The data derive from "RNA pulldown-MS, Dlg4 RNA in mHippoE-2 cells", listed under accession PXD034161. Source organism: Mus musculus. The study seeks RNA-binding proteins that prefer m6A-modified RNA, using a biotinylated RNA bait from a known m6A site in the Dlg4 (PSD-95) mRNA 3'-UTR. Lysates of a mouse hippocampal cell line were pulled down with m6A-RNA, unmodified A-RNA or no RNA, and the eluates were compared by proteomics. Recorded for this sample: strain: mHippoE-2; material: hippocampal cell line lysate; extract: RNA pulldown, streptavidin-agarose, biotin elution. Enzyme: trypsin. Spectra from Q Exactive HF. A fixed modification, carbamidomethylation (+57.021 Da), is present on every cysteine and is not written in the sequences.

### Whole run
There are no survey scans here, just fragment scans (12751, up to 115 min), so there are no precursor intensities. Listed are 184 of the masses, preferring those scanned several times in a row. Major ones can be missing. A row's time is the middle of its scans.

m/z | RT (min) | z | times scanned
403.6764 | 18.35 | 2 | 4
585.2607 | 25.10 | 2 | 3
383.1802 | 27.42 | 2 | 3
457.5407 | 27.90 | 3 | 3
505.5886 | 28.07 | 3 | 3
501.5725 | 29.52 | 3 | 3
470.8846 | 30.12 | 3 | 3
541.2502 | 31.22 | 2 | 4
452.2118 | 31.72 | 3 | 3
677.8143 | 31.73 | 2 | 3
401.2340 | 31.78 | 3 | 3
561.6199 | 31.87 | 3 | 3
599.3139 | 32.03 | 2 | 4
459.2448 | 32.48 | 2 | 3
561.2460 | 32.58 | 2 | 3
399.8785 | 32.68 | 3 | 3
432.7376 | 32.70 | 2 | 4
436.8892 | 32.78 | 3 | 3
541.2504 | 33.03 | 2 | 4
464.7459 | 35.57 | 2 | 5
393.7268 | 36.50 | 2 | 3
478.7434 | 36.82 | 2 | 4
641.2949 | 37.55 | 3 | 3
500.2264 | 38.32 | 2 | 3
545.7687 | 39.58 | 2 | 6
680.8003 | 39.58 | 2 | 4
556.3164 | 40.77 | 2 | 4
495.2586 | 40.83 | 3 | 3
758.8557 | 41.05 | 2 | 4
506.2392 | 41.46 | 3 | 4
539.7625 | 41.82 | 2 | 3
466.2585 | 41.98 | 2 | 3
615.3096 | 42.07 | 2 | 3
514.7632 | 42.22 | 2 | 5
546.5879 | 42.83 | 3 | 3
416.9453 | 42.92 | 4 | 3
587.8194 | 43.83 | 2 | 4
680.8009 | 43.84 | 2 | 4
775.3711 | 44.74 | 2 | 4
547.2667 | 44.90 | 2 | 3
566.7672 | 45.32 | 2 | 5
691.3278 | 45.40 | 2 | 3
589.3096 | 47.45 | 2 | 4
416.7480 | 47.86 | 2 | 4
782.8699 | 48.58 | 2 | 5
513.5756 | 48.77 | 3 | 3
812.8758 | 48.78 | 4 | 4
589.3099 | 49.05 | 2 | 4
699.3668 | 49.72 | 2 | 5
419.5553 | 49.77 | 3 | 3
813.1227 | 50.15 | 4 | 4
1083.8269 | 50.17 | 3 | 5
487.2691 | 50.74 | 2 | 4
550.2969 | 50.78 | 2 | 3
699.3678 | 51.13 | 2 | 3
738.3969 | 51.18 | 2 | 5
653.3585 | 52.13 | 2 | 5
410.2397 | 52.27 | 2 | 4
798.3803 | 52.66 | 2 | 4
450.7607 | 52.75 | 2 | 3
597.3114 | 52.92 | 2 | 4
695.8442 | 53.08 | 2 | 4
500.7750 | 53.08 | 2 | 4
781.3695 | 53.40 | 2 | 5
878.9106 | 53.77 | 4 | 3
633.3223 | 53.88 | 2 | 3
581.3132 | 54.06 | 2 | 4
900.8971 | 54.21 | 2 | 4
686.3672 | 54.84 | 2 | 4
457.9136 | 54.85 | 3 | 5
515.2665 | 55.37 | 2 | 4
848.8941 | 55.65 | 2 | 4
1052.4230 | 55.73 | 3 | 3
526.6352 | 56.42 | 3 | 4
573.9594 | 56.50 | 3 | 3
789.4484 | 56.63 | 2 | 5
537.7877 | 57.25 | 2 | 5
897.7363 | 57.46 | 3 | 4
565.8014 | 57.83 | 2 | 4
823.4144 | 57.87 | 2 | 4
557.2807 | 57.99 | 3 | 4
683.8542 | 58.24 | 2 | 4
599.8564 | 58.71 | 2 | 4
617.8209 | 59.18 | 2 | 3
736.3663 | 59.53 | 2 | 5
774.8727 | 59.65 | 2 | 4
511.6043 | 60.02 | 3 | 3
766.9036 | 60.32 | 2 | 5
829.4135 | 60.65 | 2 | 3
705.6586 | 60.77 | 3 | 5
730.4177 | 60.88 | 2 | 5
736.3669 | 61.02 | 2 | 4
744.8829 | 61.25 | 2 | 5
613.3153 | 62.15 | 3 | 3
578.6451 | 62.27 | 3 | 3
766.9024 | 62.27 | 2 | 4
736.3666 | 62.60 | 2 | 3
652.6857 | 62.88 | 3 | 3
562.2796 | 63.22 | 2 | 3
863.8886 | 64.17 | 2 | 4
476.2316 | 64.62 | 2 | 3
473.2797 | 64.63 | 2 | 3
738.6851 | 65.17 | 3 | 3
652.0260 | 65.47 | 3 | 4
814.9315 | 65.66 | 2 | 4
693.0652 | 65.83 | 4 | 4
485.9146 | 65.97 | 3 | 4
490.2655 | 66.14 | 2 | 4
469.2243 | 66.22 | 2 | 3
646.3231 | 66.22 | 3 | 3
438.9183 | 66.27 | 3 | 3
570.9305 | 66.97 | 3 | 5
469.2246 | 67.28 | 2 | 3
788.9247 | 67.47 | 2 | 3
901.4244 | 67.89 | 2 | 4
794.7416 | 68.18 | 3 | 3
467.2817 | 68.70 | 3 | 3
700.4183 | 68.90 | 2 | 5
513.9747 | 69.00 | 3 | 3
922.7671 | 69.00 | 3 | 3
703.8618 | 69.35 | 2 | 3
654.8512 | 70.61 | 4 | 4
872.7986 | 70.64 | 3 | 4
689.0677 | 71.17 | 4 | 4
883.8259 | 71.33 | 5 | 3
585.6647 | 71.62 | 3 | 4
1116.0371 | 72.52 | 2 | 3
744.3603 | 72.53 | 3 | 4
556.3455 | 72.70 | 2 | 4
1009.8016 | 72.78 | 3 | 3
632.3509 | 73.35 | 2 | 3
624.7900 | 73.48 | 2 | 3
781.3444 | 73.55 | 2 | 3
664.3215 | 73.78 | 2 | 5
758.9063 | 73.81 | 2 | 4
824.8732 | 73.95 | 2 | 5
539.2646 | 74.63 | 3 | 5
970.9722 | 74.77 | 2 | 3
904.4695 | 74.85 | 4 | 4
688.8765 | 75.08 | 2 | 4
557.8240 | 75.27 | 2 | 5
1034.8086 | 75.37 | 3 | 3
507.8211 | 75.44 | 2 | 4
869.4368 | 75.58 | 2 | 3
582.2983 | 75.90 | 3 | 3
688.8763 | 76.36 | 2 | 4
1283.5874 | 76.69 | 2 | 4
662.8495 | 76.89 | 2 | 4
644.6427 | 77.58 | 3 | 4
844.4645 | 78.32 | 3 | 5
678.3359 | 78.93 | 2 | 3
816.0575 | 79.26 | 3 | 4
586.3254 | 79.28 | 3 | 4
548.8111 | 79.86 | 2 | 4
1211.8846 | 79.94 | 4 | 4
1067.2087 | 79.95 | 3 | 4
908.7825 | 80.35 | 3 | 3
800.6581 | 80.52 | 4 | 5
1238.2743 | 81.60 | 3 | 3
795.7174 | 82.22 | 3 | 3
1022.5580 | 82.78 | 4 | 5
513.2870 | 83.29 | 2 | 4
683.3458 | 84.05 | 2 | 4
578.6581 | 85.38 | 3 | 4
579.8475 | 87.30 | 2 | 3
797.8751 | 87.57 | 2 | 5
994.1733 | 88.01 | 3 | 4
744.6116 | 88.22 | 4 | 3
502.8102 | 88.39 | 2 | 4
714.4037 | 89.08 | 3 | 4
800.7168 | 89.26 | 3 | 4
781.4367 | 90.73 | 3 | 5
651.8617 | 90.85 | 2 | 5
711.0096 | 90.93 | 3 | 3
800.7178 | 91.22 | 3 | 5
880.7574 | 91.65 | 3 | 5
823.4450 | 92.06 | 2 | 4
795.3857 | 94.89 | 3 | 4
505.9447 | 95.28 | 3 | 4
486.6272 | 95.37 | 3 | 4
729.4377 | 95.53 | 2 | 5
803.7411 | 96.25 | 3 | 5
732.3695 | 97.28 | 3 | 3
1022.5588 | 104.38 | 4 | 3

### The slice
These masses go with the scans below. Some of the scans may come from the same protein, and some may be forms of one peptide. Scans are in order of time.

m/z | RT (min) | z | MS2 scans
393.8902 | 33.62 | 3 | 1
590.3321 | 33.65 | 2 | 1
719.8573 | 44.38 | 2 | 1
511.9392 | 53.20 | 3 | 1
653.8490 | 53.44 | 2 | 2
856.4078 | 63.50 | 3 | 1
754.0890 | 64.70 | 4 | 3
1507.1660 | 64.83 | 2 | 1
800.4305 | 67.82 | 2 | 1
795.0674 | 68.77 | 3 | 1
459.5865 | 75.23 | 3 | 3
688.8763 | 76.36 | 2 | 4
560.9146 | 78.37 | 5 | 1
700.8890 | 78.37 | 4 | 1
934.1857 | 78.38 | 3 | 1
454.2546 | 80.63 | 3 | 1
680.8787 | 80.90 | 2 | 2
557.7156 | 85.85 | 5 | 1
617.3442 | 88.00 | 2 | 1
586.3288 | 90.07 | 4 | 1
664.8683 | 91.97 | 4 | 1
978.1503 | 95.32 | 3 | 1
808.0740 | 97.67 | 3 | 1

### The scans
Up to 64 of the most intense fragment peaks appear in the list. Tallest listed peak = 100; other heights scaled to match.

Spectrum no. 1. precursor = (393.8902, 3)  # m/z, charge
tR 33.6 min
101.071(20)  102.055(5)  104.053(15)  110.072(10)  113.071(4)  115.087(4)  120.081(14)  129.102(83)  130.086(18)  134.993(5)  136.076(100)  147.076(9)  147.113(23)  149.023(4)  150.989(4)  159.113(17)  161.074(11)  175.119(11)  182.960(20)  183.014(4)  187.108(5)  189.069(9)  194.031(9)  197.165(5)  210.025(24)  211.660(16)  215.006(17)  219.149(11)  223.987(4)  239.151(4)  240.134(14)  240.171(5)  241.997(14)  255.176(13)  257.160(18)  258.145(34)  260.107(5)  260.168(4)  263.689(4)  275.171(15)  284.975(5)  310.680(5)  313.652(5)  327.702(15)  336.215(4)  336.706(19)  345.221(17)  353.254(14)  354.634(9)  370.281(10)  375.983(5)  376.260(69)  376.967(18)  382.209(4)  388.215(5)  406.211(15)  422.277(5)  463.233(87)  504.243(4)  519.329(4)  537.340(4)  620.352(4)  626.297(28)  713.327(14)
Marked peaks: 147.113 (y1), 275.171 (y2), 406.211 (y3), 463.233 (y4), 626.297 (y5), 313.652 (y5++), 713.327 (y6), 129.102 (b2++), 370.281 (b3), 130.086 (y1-NH3), 257.160 (y2-H2O), 258.145 (y2-NH3), 240.171 (b2-NH3), 353.254 (b3-NH3), 537.340 (b5-NH3), 388.215 (prec-NH3+++), 161.074 (GM-CO internal), 189.069 (GM internal), 260.107 (MQ internal), 101.071 (immonium Q), 104.053 (immonium M), 136.076 (immonium Y)
Interpretation: KKLPSYGMQK, probability 99%
From: ATP-dependent DNA/RNA helicase DHX36 (Dhx36, Q8VHK9)

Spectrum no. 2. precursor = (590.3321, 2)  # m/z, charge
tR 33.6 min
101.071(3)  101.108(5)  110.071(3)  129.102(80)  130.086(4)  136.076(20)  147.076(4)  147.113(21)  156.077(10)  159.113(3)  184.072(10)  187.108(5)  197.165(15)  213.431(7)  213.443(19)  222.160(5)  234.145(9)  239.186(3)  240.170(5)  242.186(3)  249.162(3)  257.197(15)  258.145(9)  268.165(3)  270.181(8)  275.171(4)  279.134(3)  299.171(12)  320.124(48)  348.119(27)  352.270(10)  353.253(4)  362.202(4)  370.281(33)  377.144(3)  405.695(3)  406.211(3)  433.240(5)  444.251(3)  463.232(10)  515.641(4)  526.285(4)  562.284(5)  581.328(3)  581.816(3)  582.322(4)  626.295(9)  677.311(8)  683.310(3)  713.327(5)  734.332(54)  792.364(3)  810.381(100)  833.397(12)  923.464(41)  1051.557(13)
Same neutral mass as scan 1, in a different charge state and at about the same time. Recurring here: that scan's b3, y1, y2, y3, y4, y5 and y6.
Marked peaks: 147.113 (y1), 275.171 (y2), 406.211 (y3), 463.232 (y4), 626.295 (y5), 713.327 (y6), 810.381 (y7), 405.695 (y7++), 923.464 (y8), 1051.557 (y9), 526.285 (y9++), 257.197 (b2), 370.281 (b3), 129.102 (y1-H2O), 130.086 (y1-NH3), 258.145 (y2-NH3), 792.364 (y7-H2O), 239.186 (b2-H2O), 240.170 (b2-NH3), 352.270 (b3-H2O), 353.253 (b3-NH3), 101.108 (a1), 581.328 (prec-H2O++), 581.816 (prec-NH3++), 242.186 (KL internal), 101.071 (immonium Q), 136.076 (immonium Y)
Interpretation: KKLPSYGMQK, probability 99%
From: ATP-dependent DNA/RNA helicase DHX36 (Dhx36, Q8VHK9)

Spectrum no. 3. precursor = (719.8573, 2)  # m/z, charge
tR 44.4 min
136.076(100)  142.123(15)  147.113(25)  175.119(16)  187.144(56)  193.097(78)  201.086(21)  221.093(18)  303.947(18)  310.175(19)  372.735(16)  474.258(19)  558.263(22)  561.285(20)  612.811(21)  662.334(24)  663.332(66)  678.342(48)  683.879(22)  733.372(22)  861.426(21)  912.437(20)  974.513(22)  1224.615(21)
Marked peaks: 147.113 (y1), 474.258 (y4), 561.285 (y5), 662.334 (y6), 733.372 (y7), 861.426 (y8), 974.513 (y9), 201.086 (b2), 136.076 (immonium Y)
Interpretation: EAYTLQATSPETK, probability 99%
From: Rho guanine nucleotide exchange factor 40 (Arhgef40, Q3UPH7)

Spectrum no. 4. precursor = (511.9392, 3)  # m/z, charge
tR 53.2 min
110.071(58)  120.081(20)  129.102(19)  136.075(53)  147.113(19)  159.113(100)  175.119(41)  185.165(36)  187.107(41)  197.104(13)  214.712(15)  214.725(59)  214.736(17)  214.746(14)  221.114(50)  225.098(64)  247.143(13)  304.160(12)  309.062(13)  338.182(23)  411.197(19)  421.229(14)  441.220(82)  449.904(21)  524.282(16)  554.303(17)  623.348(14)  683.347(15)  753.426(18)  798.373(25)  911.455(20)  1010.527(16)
Marked peaks: 175.119 (y1), 304.160 (y2), 441.220 (y3), 221.114 (y3++), 554.303 (y4), 683.347 (y5), 798.373 (y6), 911.455 (y7), 1010.527 (y8), 449.904 (y11+++), 187.107 (b2), 411.197 (b4), 524.282 (b5), 623.348 (b6), 159.113 (a2), 197.104 (SH-CO internal), 225.098 (SH internal), 338.182 (SHI internal), 110.071 (immonium H)
Interpretation: SVSHIVLDEIHER, probability 99%
From: ATP-dependent DNA/RNA helicase DHX36 (Dhx36, Q8VHK9)

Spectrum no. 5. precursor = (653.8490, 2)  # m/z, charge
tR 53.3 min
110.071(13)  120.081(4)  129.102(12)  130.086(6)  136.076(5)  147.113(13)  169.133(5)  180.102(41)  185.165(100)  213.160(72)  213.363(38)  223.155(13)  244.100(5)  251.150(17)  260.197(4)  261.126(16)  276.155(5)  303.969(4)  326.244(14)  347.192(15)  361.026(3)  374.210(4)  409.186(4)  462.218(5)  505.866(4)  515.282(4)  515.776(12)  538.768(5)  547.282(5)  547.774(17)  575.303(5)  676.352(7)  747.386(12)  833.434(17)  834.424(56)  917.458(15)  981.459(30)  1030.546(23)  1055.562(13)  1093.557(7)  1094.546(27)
Marked peaks: 147.113 (y1), 276.155 (y2), 347.192 (y3), 462.218 (y4), 575.303 (y5), 676.352 (y6), 747.386 (y7), 834.424 (y8), 981.459 (y9), 1094.546 (y10), 547.774 (y10++), 213.160 (b2), 326.244 (b3), 129.102 (y1-H2O), 130.086 (y1-NH3), 917.458 (y9-CH4SO), 1030.546 (y10-CH4SO), 515.776 (y10-CH4SO++), 538.768 (y10-H2O++), 185.165 (a2), 261.126 (LM[Oxidation] internal), 374.210 (ILM[Oxidation] internal)
Interpretation: VILM[Oxidation]SATLN[Deamidated]AEK, probability 99%
From: ATP-dependent DNA/RNA helicase DHX36 (Dhx36, Q8VHK9)

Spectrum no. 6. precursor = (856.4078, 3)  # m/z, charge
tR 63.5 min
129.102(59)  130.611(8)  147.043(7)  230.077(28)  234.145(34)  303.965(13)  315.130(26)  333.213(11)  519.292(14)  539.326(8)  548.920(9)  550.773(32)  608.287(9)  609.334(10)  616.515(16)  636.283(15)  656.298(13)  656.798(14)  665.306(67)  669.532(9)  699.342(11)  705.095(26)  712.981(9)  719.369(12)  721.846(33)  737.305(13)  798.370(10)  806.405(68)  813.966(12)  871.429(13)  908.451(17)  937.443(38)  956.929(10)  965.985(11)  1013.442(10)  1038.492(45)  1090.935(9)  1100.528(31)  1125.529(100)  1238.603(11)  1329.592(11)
Marked peaks: 234.145 (y2), 333.213 (y3), 519.292 (y4), 719.369 (y6), 806.405 (y7), 937.443 (y8), 1038.492 (y9), 1125.529 (y10), 1238.603 (y11), 798.370 (y14++), 609.334 (b5), 871.429 (b7), 1100.528 (b9), 550.773 (b9++), 608.287 (b10++), 1329.592 (b11), 665.306 (b11++), 721.846 (b12++), 129.102 (y1-H2O), 656.298 (b11-H2O++), 656.798 (b11-NH3++), 230.077 (N[Deamidated]N internal)
Interpretation: IKETHFDTQN[Deamidated]NISTMSAEWVSK, probability 70%; else IKETHFDTQNN[Deamidated]ISTMSAEWVSK, probability 25%
From: ATP-dependent DNA/RNA helicase DHX36 (Dhx36, Q8VHK9)

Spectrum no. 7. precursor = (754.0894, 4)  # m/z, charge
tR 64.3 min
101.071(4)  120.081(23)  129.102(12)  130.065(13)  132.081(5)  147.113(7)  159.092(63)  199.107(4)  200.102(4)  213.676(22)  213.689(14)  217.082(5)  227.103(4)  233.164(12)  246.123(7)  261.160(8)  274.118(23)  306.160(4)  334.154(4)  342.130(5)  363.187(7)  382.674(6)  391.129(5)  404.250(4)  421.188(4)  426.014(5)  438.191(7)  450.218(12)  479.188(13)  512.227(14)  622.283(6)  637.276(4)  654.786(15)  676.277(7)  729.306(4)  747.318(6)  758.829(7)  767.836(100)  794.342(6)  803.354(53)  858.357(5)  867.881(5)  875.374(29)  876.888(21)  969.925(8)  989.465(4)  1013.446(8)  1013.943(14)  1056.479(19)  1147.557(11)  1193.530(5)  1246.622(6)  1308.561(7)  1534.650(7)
Marked peaks: 147.113 (y1), 363.187 (y3), 450.218 (y4), 1056.479 (y10), 1193.530 (y11), 1308.561 (y12), 654.786 (y12++), 1534.650 (y14), 767.836 (y14++), 512.227 (y14+++), 803.354 (y15++), 876.888 (y16++), 969.925 (y17++), 1013.446 (y18++), 217.082 (b2), 274.118 (b5++), 676.277 (b6), 747.318 (b7), 875.374 (b8), 438.191 (b8++), 129.102 (y1-H2O), 758.829 (y14-H2O++), 794.342 (y15-H2O++), 867.881 (y16-H2O++), 729.306 (b7-H2O), 858.357 (b8-NH3), 622.283 (b11-H2O++), 199.107 (PE-CO internal), 200.102 (AQ internal), 227.103 (PE internal), 306.160 (WF-CO internal), 334.154 (WF internal), 342.130 (PED internal), 421.188 (SWF internal), 479.188 (PEDH internal), 101.071 (immonium Q), 120.081 (immonium F), 159.092 (immonium W), 1013.943 (y18++ isotope)
Interpretation: TDKDSEAQISWFAPEDHGYGTEVSSEK, probability 99%
From: ATP-dependent DNA/RNA helicase DHX36 (Dhx36, Q8VHK9)

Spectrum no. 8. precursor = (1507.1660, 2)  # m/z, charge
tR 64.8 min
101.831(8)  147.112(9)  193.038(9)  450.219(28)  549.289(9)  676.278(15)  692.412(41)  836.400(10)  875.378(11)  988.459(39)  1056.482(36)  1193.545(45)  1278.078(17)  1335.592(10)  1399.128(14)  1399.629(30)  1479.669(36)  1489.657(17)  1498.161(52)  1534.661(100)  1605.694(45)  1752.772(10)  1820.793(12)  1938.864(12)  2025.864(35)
Same neutral mass as scan 7, at another charge. The peaks in common include that scan's b6, b8, y1, y4, y10, y11 and y14.
Marked peaks: 147.112 (y1), 450.219 (y4), 549.289 (y5), 836.400 (y8), 1056.482 (y10), 1193.545 (y11), 1534.661 (y14), 1605.694 (y15), 1752.772 (y16), 1938.864 (y17), 2025.864 (y18), 1399.128 (y25++), 676.278 (b6), 875.378 (b8), 988.459 (b9), 1479.669 (b13), 1820.793 (b16), 1498.161 (prec-H2O++), 1399.629 (y25++ isotope)
Interpretation: TDKDSEAQISWFAPEDHGYGTEVSSEK, probability 99%
From: ATP-dependent DNA/RNA helicase DHX36 (Dhx36, Q8VHK9)

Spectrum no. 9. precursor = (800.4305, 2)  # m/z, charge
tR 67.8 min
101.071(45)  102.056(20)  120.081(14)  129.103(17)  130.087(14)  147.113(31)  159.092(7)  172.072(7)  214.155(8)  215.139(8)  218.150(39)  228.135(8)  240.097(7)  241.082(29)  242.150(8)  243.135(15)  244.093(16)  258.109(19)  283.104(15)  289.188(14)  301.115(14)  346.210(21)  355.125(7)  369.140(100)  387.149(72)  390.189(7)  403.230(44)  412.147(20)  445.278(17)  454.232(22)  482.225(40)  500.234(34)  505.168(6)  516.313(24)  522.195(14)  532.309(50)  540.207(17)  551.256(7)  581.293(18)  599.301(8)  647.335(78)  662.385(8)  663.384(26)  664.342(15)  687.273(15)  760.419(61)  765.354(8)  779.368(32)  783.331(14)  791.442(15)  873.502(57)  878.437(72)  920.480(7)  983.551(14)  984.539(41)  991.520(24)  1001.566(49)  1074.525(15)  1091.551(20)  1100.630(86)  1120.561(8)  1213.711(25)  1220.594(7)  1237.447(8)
Marked peaks: 147.113 (y1), 218.150 (y2), 346.210 (y3), 445.278 (y4), 532.309 (y5), 647.335 (y6), 760.419 (y7), 873.502 (y8), 1001.566 (y9), 1100.630 (y10), 1213.711 (y11), 387.149 (b3), 500.234 (b4), 599.301 (b5), 129.103 (y1-H2O), 130.087 (y1-NH3), 983.551 (y9-H2O), 984.539 (y9-NH3), 662.385 (y12-H2O++), 241.082 (b2-H2O), 369.140 (b3-H2O), 482.225 (b4-H2O), 581.293 (b5-H2O), 102.056 (a1), 214.155 (QI-CO internal), 228.135 (VQ internal), 240.097 (EQ-H2O internal), 242.150 (QI internal), 258.109 (EQ internal), 101.071 (immonium Q)
Interpretation: EEQIVQLLN[Deamidated]SVQAK, probability 98%
From: ATP-dependent DNA/RNA helicase DHX36 (Dhx36, Q8VHK9)

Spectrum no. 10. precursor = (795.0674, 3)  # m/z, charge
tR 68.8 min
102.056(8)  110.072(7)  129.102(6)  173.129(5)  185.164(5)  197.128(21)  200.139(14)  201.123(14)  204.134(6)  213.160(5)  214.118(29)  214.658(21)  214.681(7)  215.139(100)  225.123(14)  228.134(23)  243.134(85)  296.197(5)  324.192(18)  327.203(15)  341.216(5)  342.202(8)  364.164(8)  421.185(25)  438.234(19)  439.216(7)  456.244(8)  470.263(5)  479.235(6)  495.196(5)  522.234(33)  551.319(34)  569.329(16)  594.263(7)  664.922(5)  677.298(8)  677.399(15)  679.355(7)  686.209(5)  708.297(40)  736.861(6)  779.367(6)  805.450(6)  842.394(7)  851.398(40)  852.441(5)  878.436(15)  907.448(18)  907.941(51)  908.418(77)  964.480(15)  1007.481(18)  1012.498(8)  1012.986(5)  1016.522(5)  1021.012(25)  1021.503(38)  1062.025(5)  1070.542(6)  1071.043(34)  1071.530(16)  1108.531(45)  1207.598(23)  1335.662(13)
Marked peaks: 204.134 (y2), 364.164 (y3), 421.185 (y4), 522.234 (y5), 708.297 (y7), 908.418 (y9), 1007.481 (y10), 1108.531 (y11), 1207.598 (y12), 1335.662 (y13), 736.861 (y14++), 851.398 (y16++), 907.941 (y17++), 964.480 (y18++), 1021.503 (y19++), 1071.043 (y20++), 243.134 (b2), 342.202 (b3), 456.244 (b4), 569.329 (b5), 129.102 (y1-H2O), 842.394 (y16-H2O++), 1012.498 (y19-H2O++), 1012.986 (y19-NH3++), 1062.025 (y20-H2O++), 225.123 (b2-H2O), 324.192 (b3-H2O), 438.234 (b4-H2O), 439.216 (b4-NH3), 551.319 (b5-H2O), 102.056 (a1), 215.139 (a2), 173.129 (VT-CO internal), 185.164 (LV-CO internal), 200.139 (NL-CO internal), 201.123 (VT internal), 213.160 (LV internal), 214.118 (VN internal), 228.134 (NL internal), 327.203 (LVN internal), 341.216 (NLI internal), 479.235 (NHQV internal), 495.196 (N[Deamidated]NHQ internal), 110.072 (immonium H)
Interpretation: ELVNLIN[Deamidated]NHQVTVISGETGCGK, probability 50%; else ELVNLINN[Deamidated]HQVTVISGETGCGK, probability 45%
From: ATP-dependent DNA/RNA helicase DHX36 (Dhx36, Q8VHK9)

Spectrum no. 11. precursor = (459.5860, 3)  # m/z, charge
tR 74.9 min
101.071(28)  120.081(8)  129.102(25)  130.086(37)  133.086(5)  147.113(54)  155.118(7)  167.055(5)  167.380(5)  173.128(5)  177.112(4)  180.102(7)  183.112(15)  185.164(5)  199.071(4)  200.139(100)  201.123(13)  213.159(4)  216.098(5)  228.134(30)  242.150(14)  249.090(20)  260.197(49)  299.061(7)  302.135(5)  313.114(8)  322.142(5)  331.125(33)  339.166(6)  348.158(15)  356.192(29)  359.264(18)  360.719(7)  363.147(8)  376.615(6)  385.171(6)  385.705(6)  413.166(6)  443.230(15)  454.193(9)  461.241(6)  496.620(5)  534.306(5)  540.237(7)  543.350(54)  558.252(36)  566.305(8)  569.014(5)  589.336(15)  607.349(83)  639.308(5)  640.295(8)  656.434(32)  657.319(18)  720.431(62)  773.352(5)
Marked peaks: 147.113 (y1), 260.197 (y2), 359.264 (y3), 607.349 (y5), 720.431 (y6), 360.719 (y6++), 228.134 (b2), 356.192 (b3), 558.252 (b5), 657.319 (b6), 129.102 (y1-H2O), 130.086 (y1-NH3), 543.350 (y5-CH4SO), 589.336 (y5-H2O), 656.434 (y6-CH4SO), 566.305 (y10-H2O++), 339.166 (b3-NH3), 540.237 (b5-H2O), 639.308 (b6-H2O), 640.295 (b6-NH3), 200.139 (a2), 173.128 (TV-CO internal), 183.112 (TV-H2O internal), 185.164 (VL-CO internal), 201.123 (TV internal), 213.159 (VL internal), 216.098 (QS internal), 242.150 (LQ internal), 249.090 (M[Oxidation]T internal), 302.135 (SDV internal), 313.114 (QSD-H2O internal), 331.125 (QSD internal), 348.158 (M[Oxidation]TV internal), 461.241 (VLM[Oxidation]T internal), 101.071 (immonium Q)
Interpretation: NLQSDVLM[Oxidation]TVIK, probability 99%
From: ATP-dependent DNA/RNA helicase DHX36 (Dhx36, Q8VHK9)

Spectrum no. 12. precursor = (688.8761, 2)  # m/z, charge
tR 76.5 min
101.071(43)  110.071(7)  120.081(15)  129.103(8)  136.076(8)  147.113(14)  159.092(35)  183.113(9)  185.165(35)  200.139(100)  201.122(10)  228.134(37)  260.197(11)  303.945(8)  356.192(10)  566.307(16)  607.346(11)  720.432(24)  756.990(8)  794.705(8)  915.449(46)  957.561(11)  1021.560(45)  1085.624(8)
Same neutral mass as scan 11, in a different charge state, but 2 min later. The peaks in common include that scan's b2, b3, y1, y2, y5 and y6.
Marked peaks: 147.113 (y1), 260.197 (y2), 607.346 (y5), 720.432 (y6), 1021.560 (y9), 228.134 (b2), 356.192 (b3), 129.103 (y1-H2O), 957.561 (y9-CH4SO), 1085.624 (y10-CH4SO), 566.307 (y10-H2O++), 200.139 (a2), 183.113 (TV-H2O internal), 201.122 (TV internal), 101.071 (immonium Q)
Interpretation: NLQSDVLM[Oxidation]TVIK, probability 99%
From: ATP-dependent DNA/RNA helicase DHX36 (Dhx36, Q8VHK9)

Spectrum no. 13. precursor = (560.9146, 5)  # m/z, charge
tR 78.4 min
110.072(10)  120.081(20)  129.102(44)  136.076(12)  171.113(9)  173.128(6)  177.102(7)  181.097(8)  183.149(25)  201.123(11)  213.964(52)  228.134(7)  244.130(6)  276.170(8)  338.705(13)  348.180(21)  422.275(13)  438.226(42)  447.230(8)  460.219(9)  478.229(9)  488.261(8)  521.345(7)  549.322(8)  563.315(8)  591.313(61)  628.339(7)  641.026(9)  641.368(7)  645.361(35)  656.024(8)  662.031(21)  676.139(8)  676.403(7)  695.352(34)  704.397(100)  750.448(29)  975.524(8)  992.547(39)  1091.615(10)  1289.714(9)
Marked peaks: 422.275 (y3), 521.345 (y4), 750.448 (y6), 992.547 (y8), 1091.615 (y9), 1289.714 (y11), 645.361 (y11++), 662.031 (y17+++), 478.229 (b4), 591.313 (b5), 704.397 (b6), 129.102 (y1-H2O), 975.524 (y8-NH3), 488.261 (y8-NH3++), 460.219 (b4-H2O), 563.315 (a5), 676.403 (a6), 173.128 (SL-CO internal), 201.123 (SL internal), 228.134 (QV internal), 244.130 (DK internal), 276.170 (KF internal), 695.352 (PLHSLM[Oxidation] internal), 110.072 (immonium H), 120.081 (immonium F)
Interpretation: SDKFLIIPLHSLM[Oxidation]PTVNQTQVFKK, probability 90%
From: ATP-dependent DNA/RNA helicase DHX36 (Dhx36, Q8VHK9)

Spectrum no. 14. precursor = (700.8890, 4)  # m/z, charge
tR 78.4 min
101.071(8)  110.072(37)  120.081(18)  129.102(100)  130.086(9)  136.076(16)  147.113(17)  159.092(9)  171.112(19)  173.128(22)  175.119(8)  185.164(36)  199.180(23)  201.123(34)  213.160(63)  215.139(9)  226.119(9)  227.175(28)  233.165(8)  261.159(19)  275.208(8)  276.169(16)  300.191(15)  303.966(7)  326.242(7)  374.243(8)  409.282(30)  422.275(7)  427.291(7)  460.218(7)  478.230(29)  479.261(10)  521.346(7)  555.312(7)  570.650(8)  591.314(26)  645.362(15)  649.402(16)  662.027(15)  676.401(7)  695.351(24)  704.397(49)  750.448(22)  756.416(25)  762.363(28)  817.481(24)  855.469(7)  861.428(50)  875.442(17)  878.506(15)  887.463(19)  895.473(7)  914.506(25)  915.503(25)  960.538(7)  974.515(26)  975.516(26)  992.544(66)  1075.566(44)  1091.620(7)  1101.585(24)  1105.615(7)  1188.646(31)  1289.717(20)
Same neutral mass as scan 13, at another charge and at about the same time. The peaks in common include that scan's y3, y4, y6, y8, y9, y11, y11++ and y17+++.
Marked peaks: 147.113 (y1), 275.208 (y2), 422.275 (y3), 521.346 (y4), 649.402 (y5), 750.448 (y6), 878.506 (y7), 992.544 (y8), 1091.620 (y9), 1289.717 (y11), 645.362 (y11++), 887.463 (y15++), 662.027 (y17+++), 1105.615 (y19++), 478.230 (b4), 591.314 (b5), 704.397 (b6), 817.481 (b7), 756.416 (b13++), 855.469 (b15++), 570.650 (b15+++), 129.102 (y1-H2O), 130.086 (y1-NH3), 975.516 (y8-NH3), 460.218 (b4-H2O), 676.401 (a6), 374.243 (FLI internal), 695.351 (PLHSLM[Oxidation] internal), 101.071 (immonium Q), 110.072 (immonium H), 120.081 (immonium F)
Interpretation: SDKFLIIPLHSLM[Oxidation]PTVNQTQVFKK, probability 99%
From: ATP-dependent DNA/RNA helicase DHX36 (Dhx36, Q8VHK9)

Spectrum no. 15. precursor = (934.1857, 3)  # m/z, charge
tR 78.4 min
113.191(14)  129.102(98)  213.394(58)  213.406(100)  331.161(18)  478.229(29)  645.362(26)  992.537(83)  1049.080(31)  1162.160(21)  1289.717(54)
The same neutral mass as scan 13, at another charge and at about the same time. Shared peaks include scan 13's b4, y8, y11 and y11++.
Marked peaks: 992.537 (y8), 1289.717 (y11), 645.362 (y11++), 1049.080 (y18++), 1162.160 (y20++), 331.161 (b3), 478.229 (b4), 129.102 (y1-H2O)
Interpretation: SDKFLIIPLHSLM[Oxidation]PTVNQTQVFKK, probability 60%
From: ATP-dependent DNA/RNA helicase DHX36 (Dhx36, Q8VHK9), if the peptide is right

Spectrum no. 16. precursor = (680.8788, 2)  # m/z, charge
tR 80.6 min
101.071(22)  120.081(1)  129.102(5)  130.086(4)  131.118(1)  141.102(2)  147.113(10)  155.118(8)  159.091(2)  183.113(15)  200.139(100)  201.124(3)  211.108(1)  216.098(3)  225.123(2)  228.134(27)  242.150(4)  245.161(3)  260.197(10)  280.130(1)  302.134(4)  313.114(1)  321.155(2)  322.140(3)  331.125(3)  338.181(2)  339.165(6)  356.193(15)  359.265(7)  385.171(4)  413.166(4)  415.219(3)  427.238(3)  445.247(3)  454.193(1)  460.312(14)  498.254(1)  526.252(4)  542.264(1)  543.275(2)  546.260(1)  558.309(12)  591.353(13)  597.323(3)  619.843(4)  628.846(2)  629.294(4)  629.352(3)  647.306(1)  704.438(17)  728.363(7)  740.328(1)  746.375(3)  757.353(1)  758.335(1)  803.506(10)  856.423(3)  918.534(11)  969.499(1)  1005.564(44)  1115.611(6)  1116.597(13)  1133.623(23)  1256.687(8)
Relative to scan 11, the neutral mass is about 15.99 Da lighter. The peaks in common include scan 11's b2, b3, y1, y2 and y3. Shifted by that mass: that scan's y5 to 591.353, y6 to 704.438.
Marked peaks: 147.113 (y1), 260.197 (y2), 359.265 (y3), 460.312 (y4), 591.353 (y5), 704.438 (y6), 803.506 (y7), 918.534 (y8), 1005.564 (y9), 1133.623 (y10), 228.134 (b2), 356.193 (b3), 129.102 (y1-H2O), 130.086 (y1-NH3), 1115.611 (y10-H2O), 1116.597 (y10-NH3), 558.309 (y10-H2O++), 211.108 (b2-NH3), 338.181 (b3-H2O), 339.165 (b3-NH3), 200.139 (a2), 183.113 (TV-H2O internal), 201.124 (TV internal), 216.098 (QS internal), 242.150 (LQ internal), 302.134 (SDV internal), 313.114 (QSD-H2O internal), 331.125 (QSD internal), 415.219 (SDVL internal), 445.247 (VLMT internal), 101.071 (immonium Q)
Interpretation: NLQSDVLMTVIK, probability 99%
From: ATP-dependent DNA/RNA helicase DHX36 (Dhx36, Q8VHK9)

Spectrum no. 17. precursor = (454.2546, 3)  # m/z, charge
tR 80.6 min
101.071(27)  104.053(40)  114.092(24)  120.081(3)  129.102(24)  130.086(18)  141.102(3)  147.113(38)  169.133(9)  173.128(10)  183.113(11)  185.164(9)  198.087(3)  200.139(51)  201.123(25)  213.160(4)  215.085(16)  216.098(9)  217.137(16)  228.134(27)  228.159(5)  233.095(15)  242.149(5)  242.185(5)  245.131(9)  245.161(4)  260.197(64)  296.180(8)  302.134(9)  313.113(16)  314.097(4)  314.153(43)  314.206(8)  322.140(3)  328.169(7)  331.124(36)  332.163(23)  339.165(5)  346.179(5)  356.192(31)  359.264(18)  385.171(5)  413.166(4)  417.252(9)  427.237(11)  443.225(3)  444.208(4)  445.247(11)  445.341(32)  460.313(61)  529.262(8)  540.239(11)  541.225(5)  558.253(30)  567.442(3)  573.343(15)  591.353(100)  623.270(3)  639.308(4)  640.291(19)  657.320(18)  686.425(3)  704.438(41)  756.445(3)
The same neutral mass as scan 16, at another charge and at about the same time. The peaks in common include that scan's b2, b3, y1, y2, y3, y4, y5 and y6.
Marked peaks: 147.113 (y1), 260.197 (y2), 359.264 (y3), 460.313 (y4), 591.353 (y5), 296.180 (y5++), 704.438 (y6), 228.134 (b2), 356.192 (b3), 443.225 (b4), 558.253 (b5), 657.320 (b6), 129.102 (y1-H2O), 130.086 (y1-NH3), 242.185 (y2-H2O), 573.343 (y5-H2O), 686.425 (y6-H2O), 339.165 (b3-NH3), 540.239 (b5-H2O), 541.225 (b5-NH3), 639.308 (b6-H2O), 640.291 (b6-NH3), 200.139 (a2), 173.128 (TV-CO internal), 183.113 (TV-H2O internal), 185.164 (VL-CO internal), 198.087 (QS-H2O internal), 201.123 (TV internal), 213.160 (VL internal), 215.085 (MT-H2O internal), 216.098 (QS internal), 217.137 (LM-CO internal), 233.095 (MT internal), 242.149 (LQ internal), 245.131 (LM internal), 302.134 (SDV internal), 313.113 (QSD-H2O internal), 314.153 (MTV-H2O internal), 314.206 (TVI internal), 328.169 (LMT-H2O internal), 331.124 (QSD internal), 332.163 (MTV internal), 346.179 (LMT internal), 444.208 (LQSD internal), 445.247 (VLMT internal), 101.071 (immonium Q), 104.053 (immonium M)
Interpretation: NLQSDVLMTVIK, probability 99%
From: ATP-dependent DNA/RNA helicase DHX36 (Dhx36, Q8VHK9)

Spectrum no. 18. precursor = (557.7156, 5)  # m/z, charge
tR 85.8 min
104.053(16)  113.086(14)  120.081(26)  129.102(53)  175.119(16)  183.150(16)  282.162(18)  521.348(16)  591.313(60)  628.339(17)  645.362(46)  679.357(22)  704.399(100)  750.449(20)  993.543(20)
Against scan 14, this peptide measures about 15.99 Da lighter. The peaks in common include that scan's b5, b6, y4, y6 and y11++.
Marked peaks: 521.348 (y4), 750.449 (y6), 645.362 (y11++), 591.313 (b5), 704.399 (b6), 129.102 (y1-H2O), 679.357 (PLHSLM internal), 104.053 (immonium M), 120.081 (immonium F)
Interpretation: SDKFLIIPLHSLMPTVNQTQVFKK, probability 60%
From: ATP-dependent DNA/RNA helicase DHX36 (Dhx36, Q8VHK9), if the peptide is right

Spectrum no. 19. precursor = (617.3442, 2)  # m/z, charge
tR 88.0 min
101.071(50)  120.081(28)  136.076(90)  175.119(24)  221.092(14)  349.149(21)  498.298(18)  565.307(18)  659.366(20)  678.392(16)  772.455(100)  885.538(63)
Marked peaks: 175.119 (y1), 659.366 (y5), 772.455 (y6), 885.538 (y7), 221.092 (b2), 349.149 (b3), 498.298 (y8-H2O++), 101.071 (immonium Q), 136.076 (immonium Y)
Interpretation: YGQLLEELLR, probability 99%
From: Rho guanine nucleotide exchange factor 40 (Arhgef40, Q3UPH7)

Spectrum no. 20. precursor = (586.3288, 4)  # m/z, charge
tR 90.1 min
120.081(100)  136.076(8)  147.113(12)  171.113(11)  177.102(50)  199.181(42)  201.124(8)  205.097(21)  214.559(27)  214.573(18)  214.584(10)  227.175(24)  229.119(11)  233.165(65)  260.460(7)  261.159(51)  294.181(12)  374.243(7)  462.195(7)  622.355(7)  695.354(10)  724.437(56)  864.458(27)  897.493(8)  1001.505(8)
Marked peaks: 147.113 (y1), 294.181 (y2), 622.355 (y5), 864.458 (y7), 261.159 (b2), 374.243 (b3), 233.165 (a2), 199.181 (LI-CO internal), 201.124 (SL internal), 227.175 (LI internal), 695.354 (PLHSLM[Oxidation] internal), 120.081 (immonium F)
Interpretation: FLIIPLHSLM[Oxidation]PTVNQTQVFK, probability 90%
From: ATP-dependent DNA/RNA helicase DHX36 (Dhx36, Q8VHK9)

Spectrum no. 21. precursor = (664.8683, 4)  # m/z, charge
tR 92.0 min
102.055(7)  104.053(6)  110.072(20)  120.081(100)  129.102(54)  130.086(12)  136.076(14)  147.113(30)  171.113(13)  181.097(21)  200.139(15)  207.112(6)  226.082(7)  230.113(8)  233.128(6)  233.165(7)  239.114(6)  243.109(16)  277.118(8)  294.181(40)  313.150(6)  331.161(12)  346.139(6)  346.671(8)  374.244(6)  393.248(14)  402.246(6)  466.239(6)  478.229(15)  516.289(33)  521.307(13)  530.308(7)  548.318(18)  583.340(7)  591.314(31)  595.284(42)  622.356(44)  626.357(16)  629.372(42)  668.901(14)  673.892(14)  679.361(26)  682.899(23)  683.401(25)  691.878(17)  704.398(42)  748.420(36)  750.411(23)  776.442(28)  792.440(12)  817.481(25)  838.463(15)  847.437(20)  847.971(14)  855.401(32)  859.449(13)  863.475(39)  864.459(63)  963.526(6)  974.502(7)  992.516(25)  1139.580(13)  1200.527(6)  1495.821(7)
Compared with scan 14, the neutral mass is about 144.08 Da lighter. Shared peaks include scan 14's b4, b5, b6, b7 and y1.
Marked peaks: 147.113 (y1), 294.181 (y2), 393.248 (y3), 521.307 (y4), 622.356 (y5), 750.411 (y6), 864.459 (y7), 963.526 (y8), 331.161 (b3), 478.229 (b4), 591.314 (b5), 704.398 (b6), 817.481 (b7), 626.357 (b11++), 682.899 (b12++), 1495.821 (b13), 748.420 (b13++), 129.102 (y1-H2O), 130.086 (y1-NH3), 847.437 (y7-NH3), 313.150 (b3-H2O), 673.892 (b12-H2O++), 838.463 (b15-H2O++), 230.113 (QT internal), 243.109 (NQ internal), 374.244 (FLI internal), 548.318 (PLHSL internal), 679.361 (PLHSLM internal), 104.053 (immonium M), 110.072 (immonium H), 120.081 (immonium F), 683.401 (b12++ isotope)
Interpretation: SDKFLIIPLHSLMPTVNQTQVFK, probability 99%
From: ATP-dependent DNA/RNA helicase DHX36 (Dhx36, Q8VHK9)

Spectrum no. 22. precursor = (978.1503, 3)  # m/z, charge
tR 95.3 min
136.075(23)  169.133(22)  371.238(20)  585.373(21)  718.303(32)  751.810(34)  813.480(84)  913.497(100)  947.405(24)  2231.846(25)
Marked peaks: 371.238 (y3), 585.373 (y5), 813.480 (y7), 751.810 (b16++), 947.405 (b19++), 913.497 (y16-NH3++), 718.303 (b8-H2O), 136.075 (immonium Y)
Interpretation: SPGDGHNAPAEGPEGEYVELLEVTLPVR, probability 60%
From: Rho guanine nucleotide exchange factor 40 (Arhgef40, Q3UPH7), if the peptide is right

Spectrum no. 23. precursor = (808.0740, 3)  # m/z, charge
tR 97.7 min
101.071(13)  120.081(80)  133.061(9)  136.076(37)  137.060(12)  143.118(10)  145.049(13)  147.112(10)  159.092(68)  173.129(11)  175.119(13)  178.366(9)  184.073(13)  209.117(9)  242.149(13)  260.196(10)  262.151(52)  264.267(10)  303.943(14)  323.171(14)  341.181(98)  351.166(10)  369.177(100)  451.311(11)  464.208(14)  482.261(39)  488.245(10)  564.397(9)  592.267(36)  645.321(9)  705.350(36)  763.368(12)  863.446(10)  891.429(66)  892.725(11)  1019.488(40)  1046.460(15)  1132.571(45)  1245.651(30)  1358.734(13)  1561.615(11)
Marked peaks: 175.119 (y1), 262.151 (y2), 464.208 (y4), 592.267 (y5), 705.350 (y6), 891.429 (y7), 1019.488 (y8), 1132.571 (y9), 1245.651 (y10), 1358.734 (y11), 369.177 (b4), 482.261 (b5), 645.321 (b6), 351.166 (b4-H2O), 1046.460 (b10-H2O), 341.181 (a4), 242.149 (LQ internal), 101.071 (immonium Q), 136.076 (immonium Y), 159.092 (immonium W)
Interpretation: [Gln->pyro-Glu]-QGSILYCTTGIILQWLQSDSR, probability 99%
From: ATP-dependent DNA/RNA helicase DHX36 (Dhx36, Q8VHK9)

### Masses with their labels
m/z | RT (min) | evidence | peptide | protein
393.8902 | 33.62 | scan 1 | KKLPSYGMQK | Dhx36
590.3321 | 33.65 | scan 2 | KKLPSYGMQK | Dhx36
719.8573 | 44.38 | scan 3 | EAYTLQATSPETK | Arhgef40
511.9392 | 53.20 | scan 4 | SVSHIVLDEIHER | Dhx36
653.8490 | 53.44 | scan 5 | VILM[Oxidation]SATLN[Deamidated]AEK | Dhx36
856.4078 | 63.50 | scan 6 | IKETHFDTQN[Deamidated]NISTMSAEWVSK (site uncertain) | Dhx36
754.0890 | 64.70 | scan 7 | TDKDSEAQISWFAPEDHGYGTEVSSEK | Dhx36
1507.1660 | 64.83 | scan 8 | TDKDSEAQISWFAPEDHGYGTEVSSEK | Dhx36
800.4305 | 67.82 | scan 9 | EEQIVQLLN[Deamidated]SVQAK | Dhx36
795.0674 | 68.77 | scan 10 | ELVNLIN[Deamidated]NHQVTVISGETGCGK (site uncertain) | Dhx36
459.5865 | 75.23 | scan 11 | NLQSDVLM[Oxidation]TVIK | Dhx36
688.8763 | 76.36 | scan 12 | NLQSDVLM[Oxidation]TVIK | Dhx36
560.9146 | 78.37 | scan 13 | SDKFLIIPLHSLM[Oxidation]PTVNQTQVFKK | Dhx36
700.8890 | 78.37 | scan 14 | SDKFLIIPLHSLM[Oxidation]PTVNQTQVFKK | Dhx36
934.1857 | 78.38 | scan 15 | SDKFLIIPLHSLM[Oxidation]PTVNQTQVFKK (uncertain) | Dhx36, if the peptide is right
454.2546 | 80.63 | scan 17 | NLQSDVLMTVIK | Dhx36
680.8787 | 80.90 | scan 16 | NLQSDVLMTVIK | Dhx36
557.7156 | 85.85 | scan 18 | SDKFLIIPLHSLMPTVNQTQVFKK (uncertain) | Dhx36, if the peptide is right
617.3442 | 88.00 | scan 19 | YGQLLEELLR | Arhgef40
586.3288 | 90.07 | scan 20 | FLIIPLHSLM[Oxidation]PTVNQTQVFK | Dhx36
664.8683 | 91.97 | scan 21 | SDKFLIIPLHSLMPTVNQTQVFK | Dhx36
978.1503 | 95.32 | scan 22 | SPGDGHNAPAEGPEGEYVELLEVTLPVR (uncertain) | Arhgef40, if the peptide is right
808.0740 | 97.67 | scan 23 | [Gln->pyro-Glu]-QGSILYCTTGIILQWLQSDSR | Dhx36

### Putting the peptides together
- Scans 1, 2, 4, 5, 6, 7, 8, 9, 10, 11, 12, 13, 14, 16, 17, 20, 21 and 23: 12 peptides of ATP-dependent DNA/RNA helicase DHX36 (Dhx36, Q8VHK9). These scans cover residues 85-125, 198-229, 297-317, 320-344, 355-366, 509-532 and 565-586 of its 1001 residues. Scans 15 and 18 may belong here too.
- Scans 3 and 19: 2 peptides of Rho guanine nucleotide exchange factor 40 (Arhgef40, Q3UPH7). These scans cover residues 1212-1221 and 1346-1358 of its 1517 residues. Scan 22 may belong here too.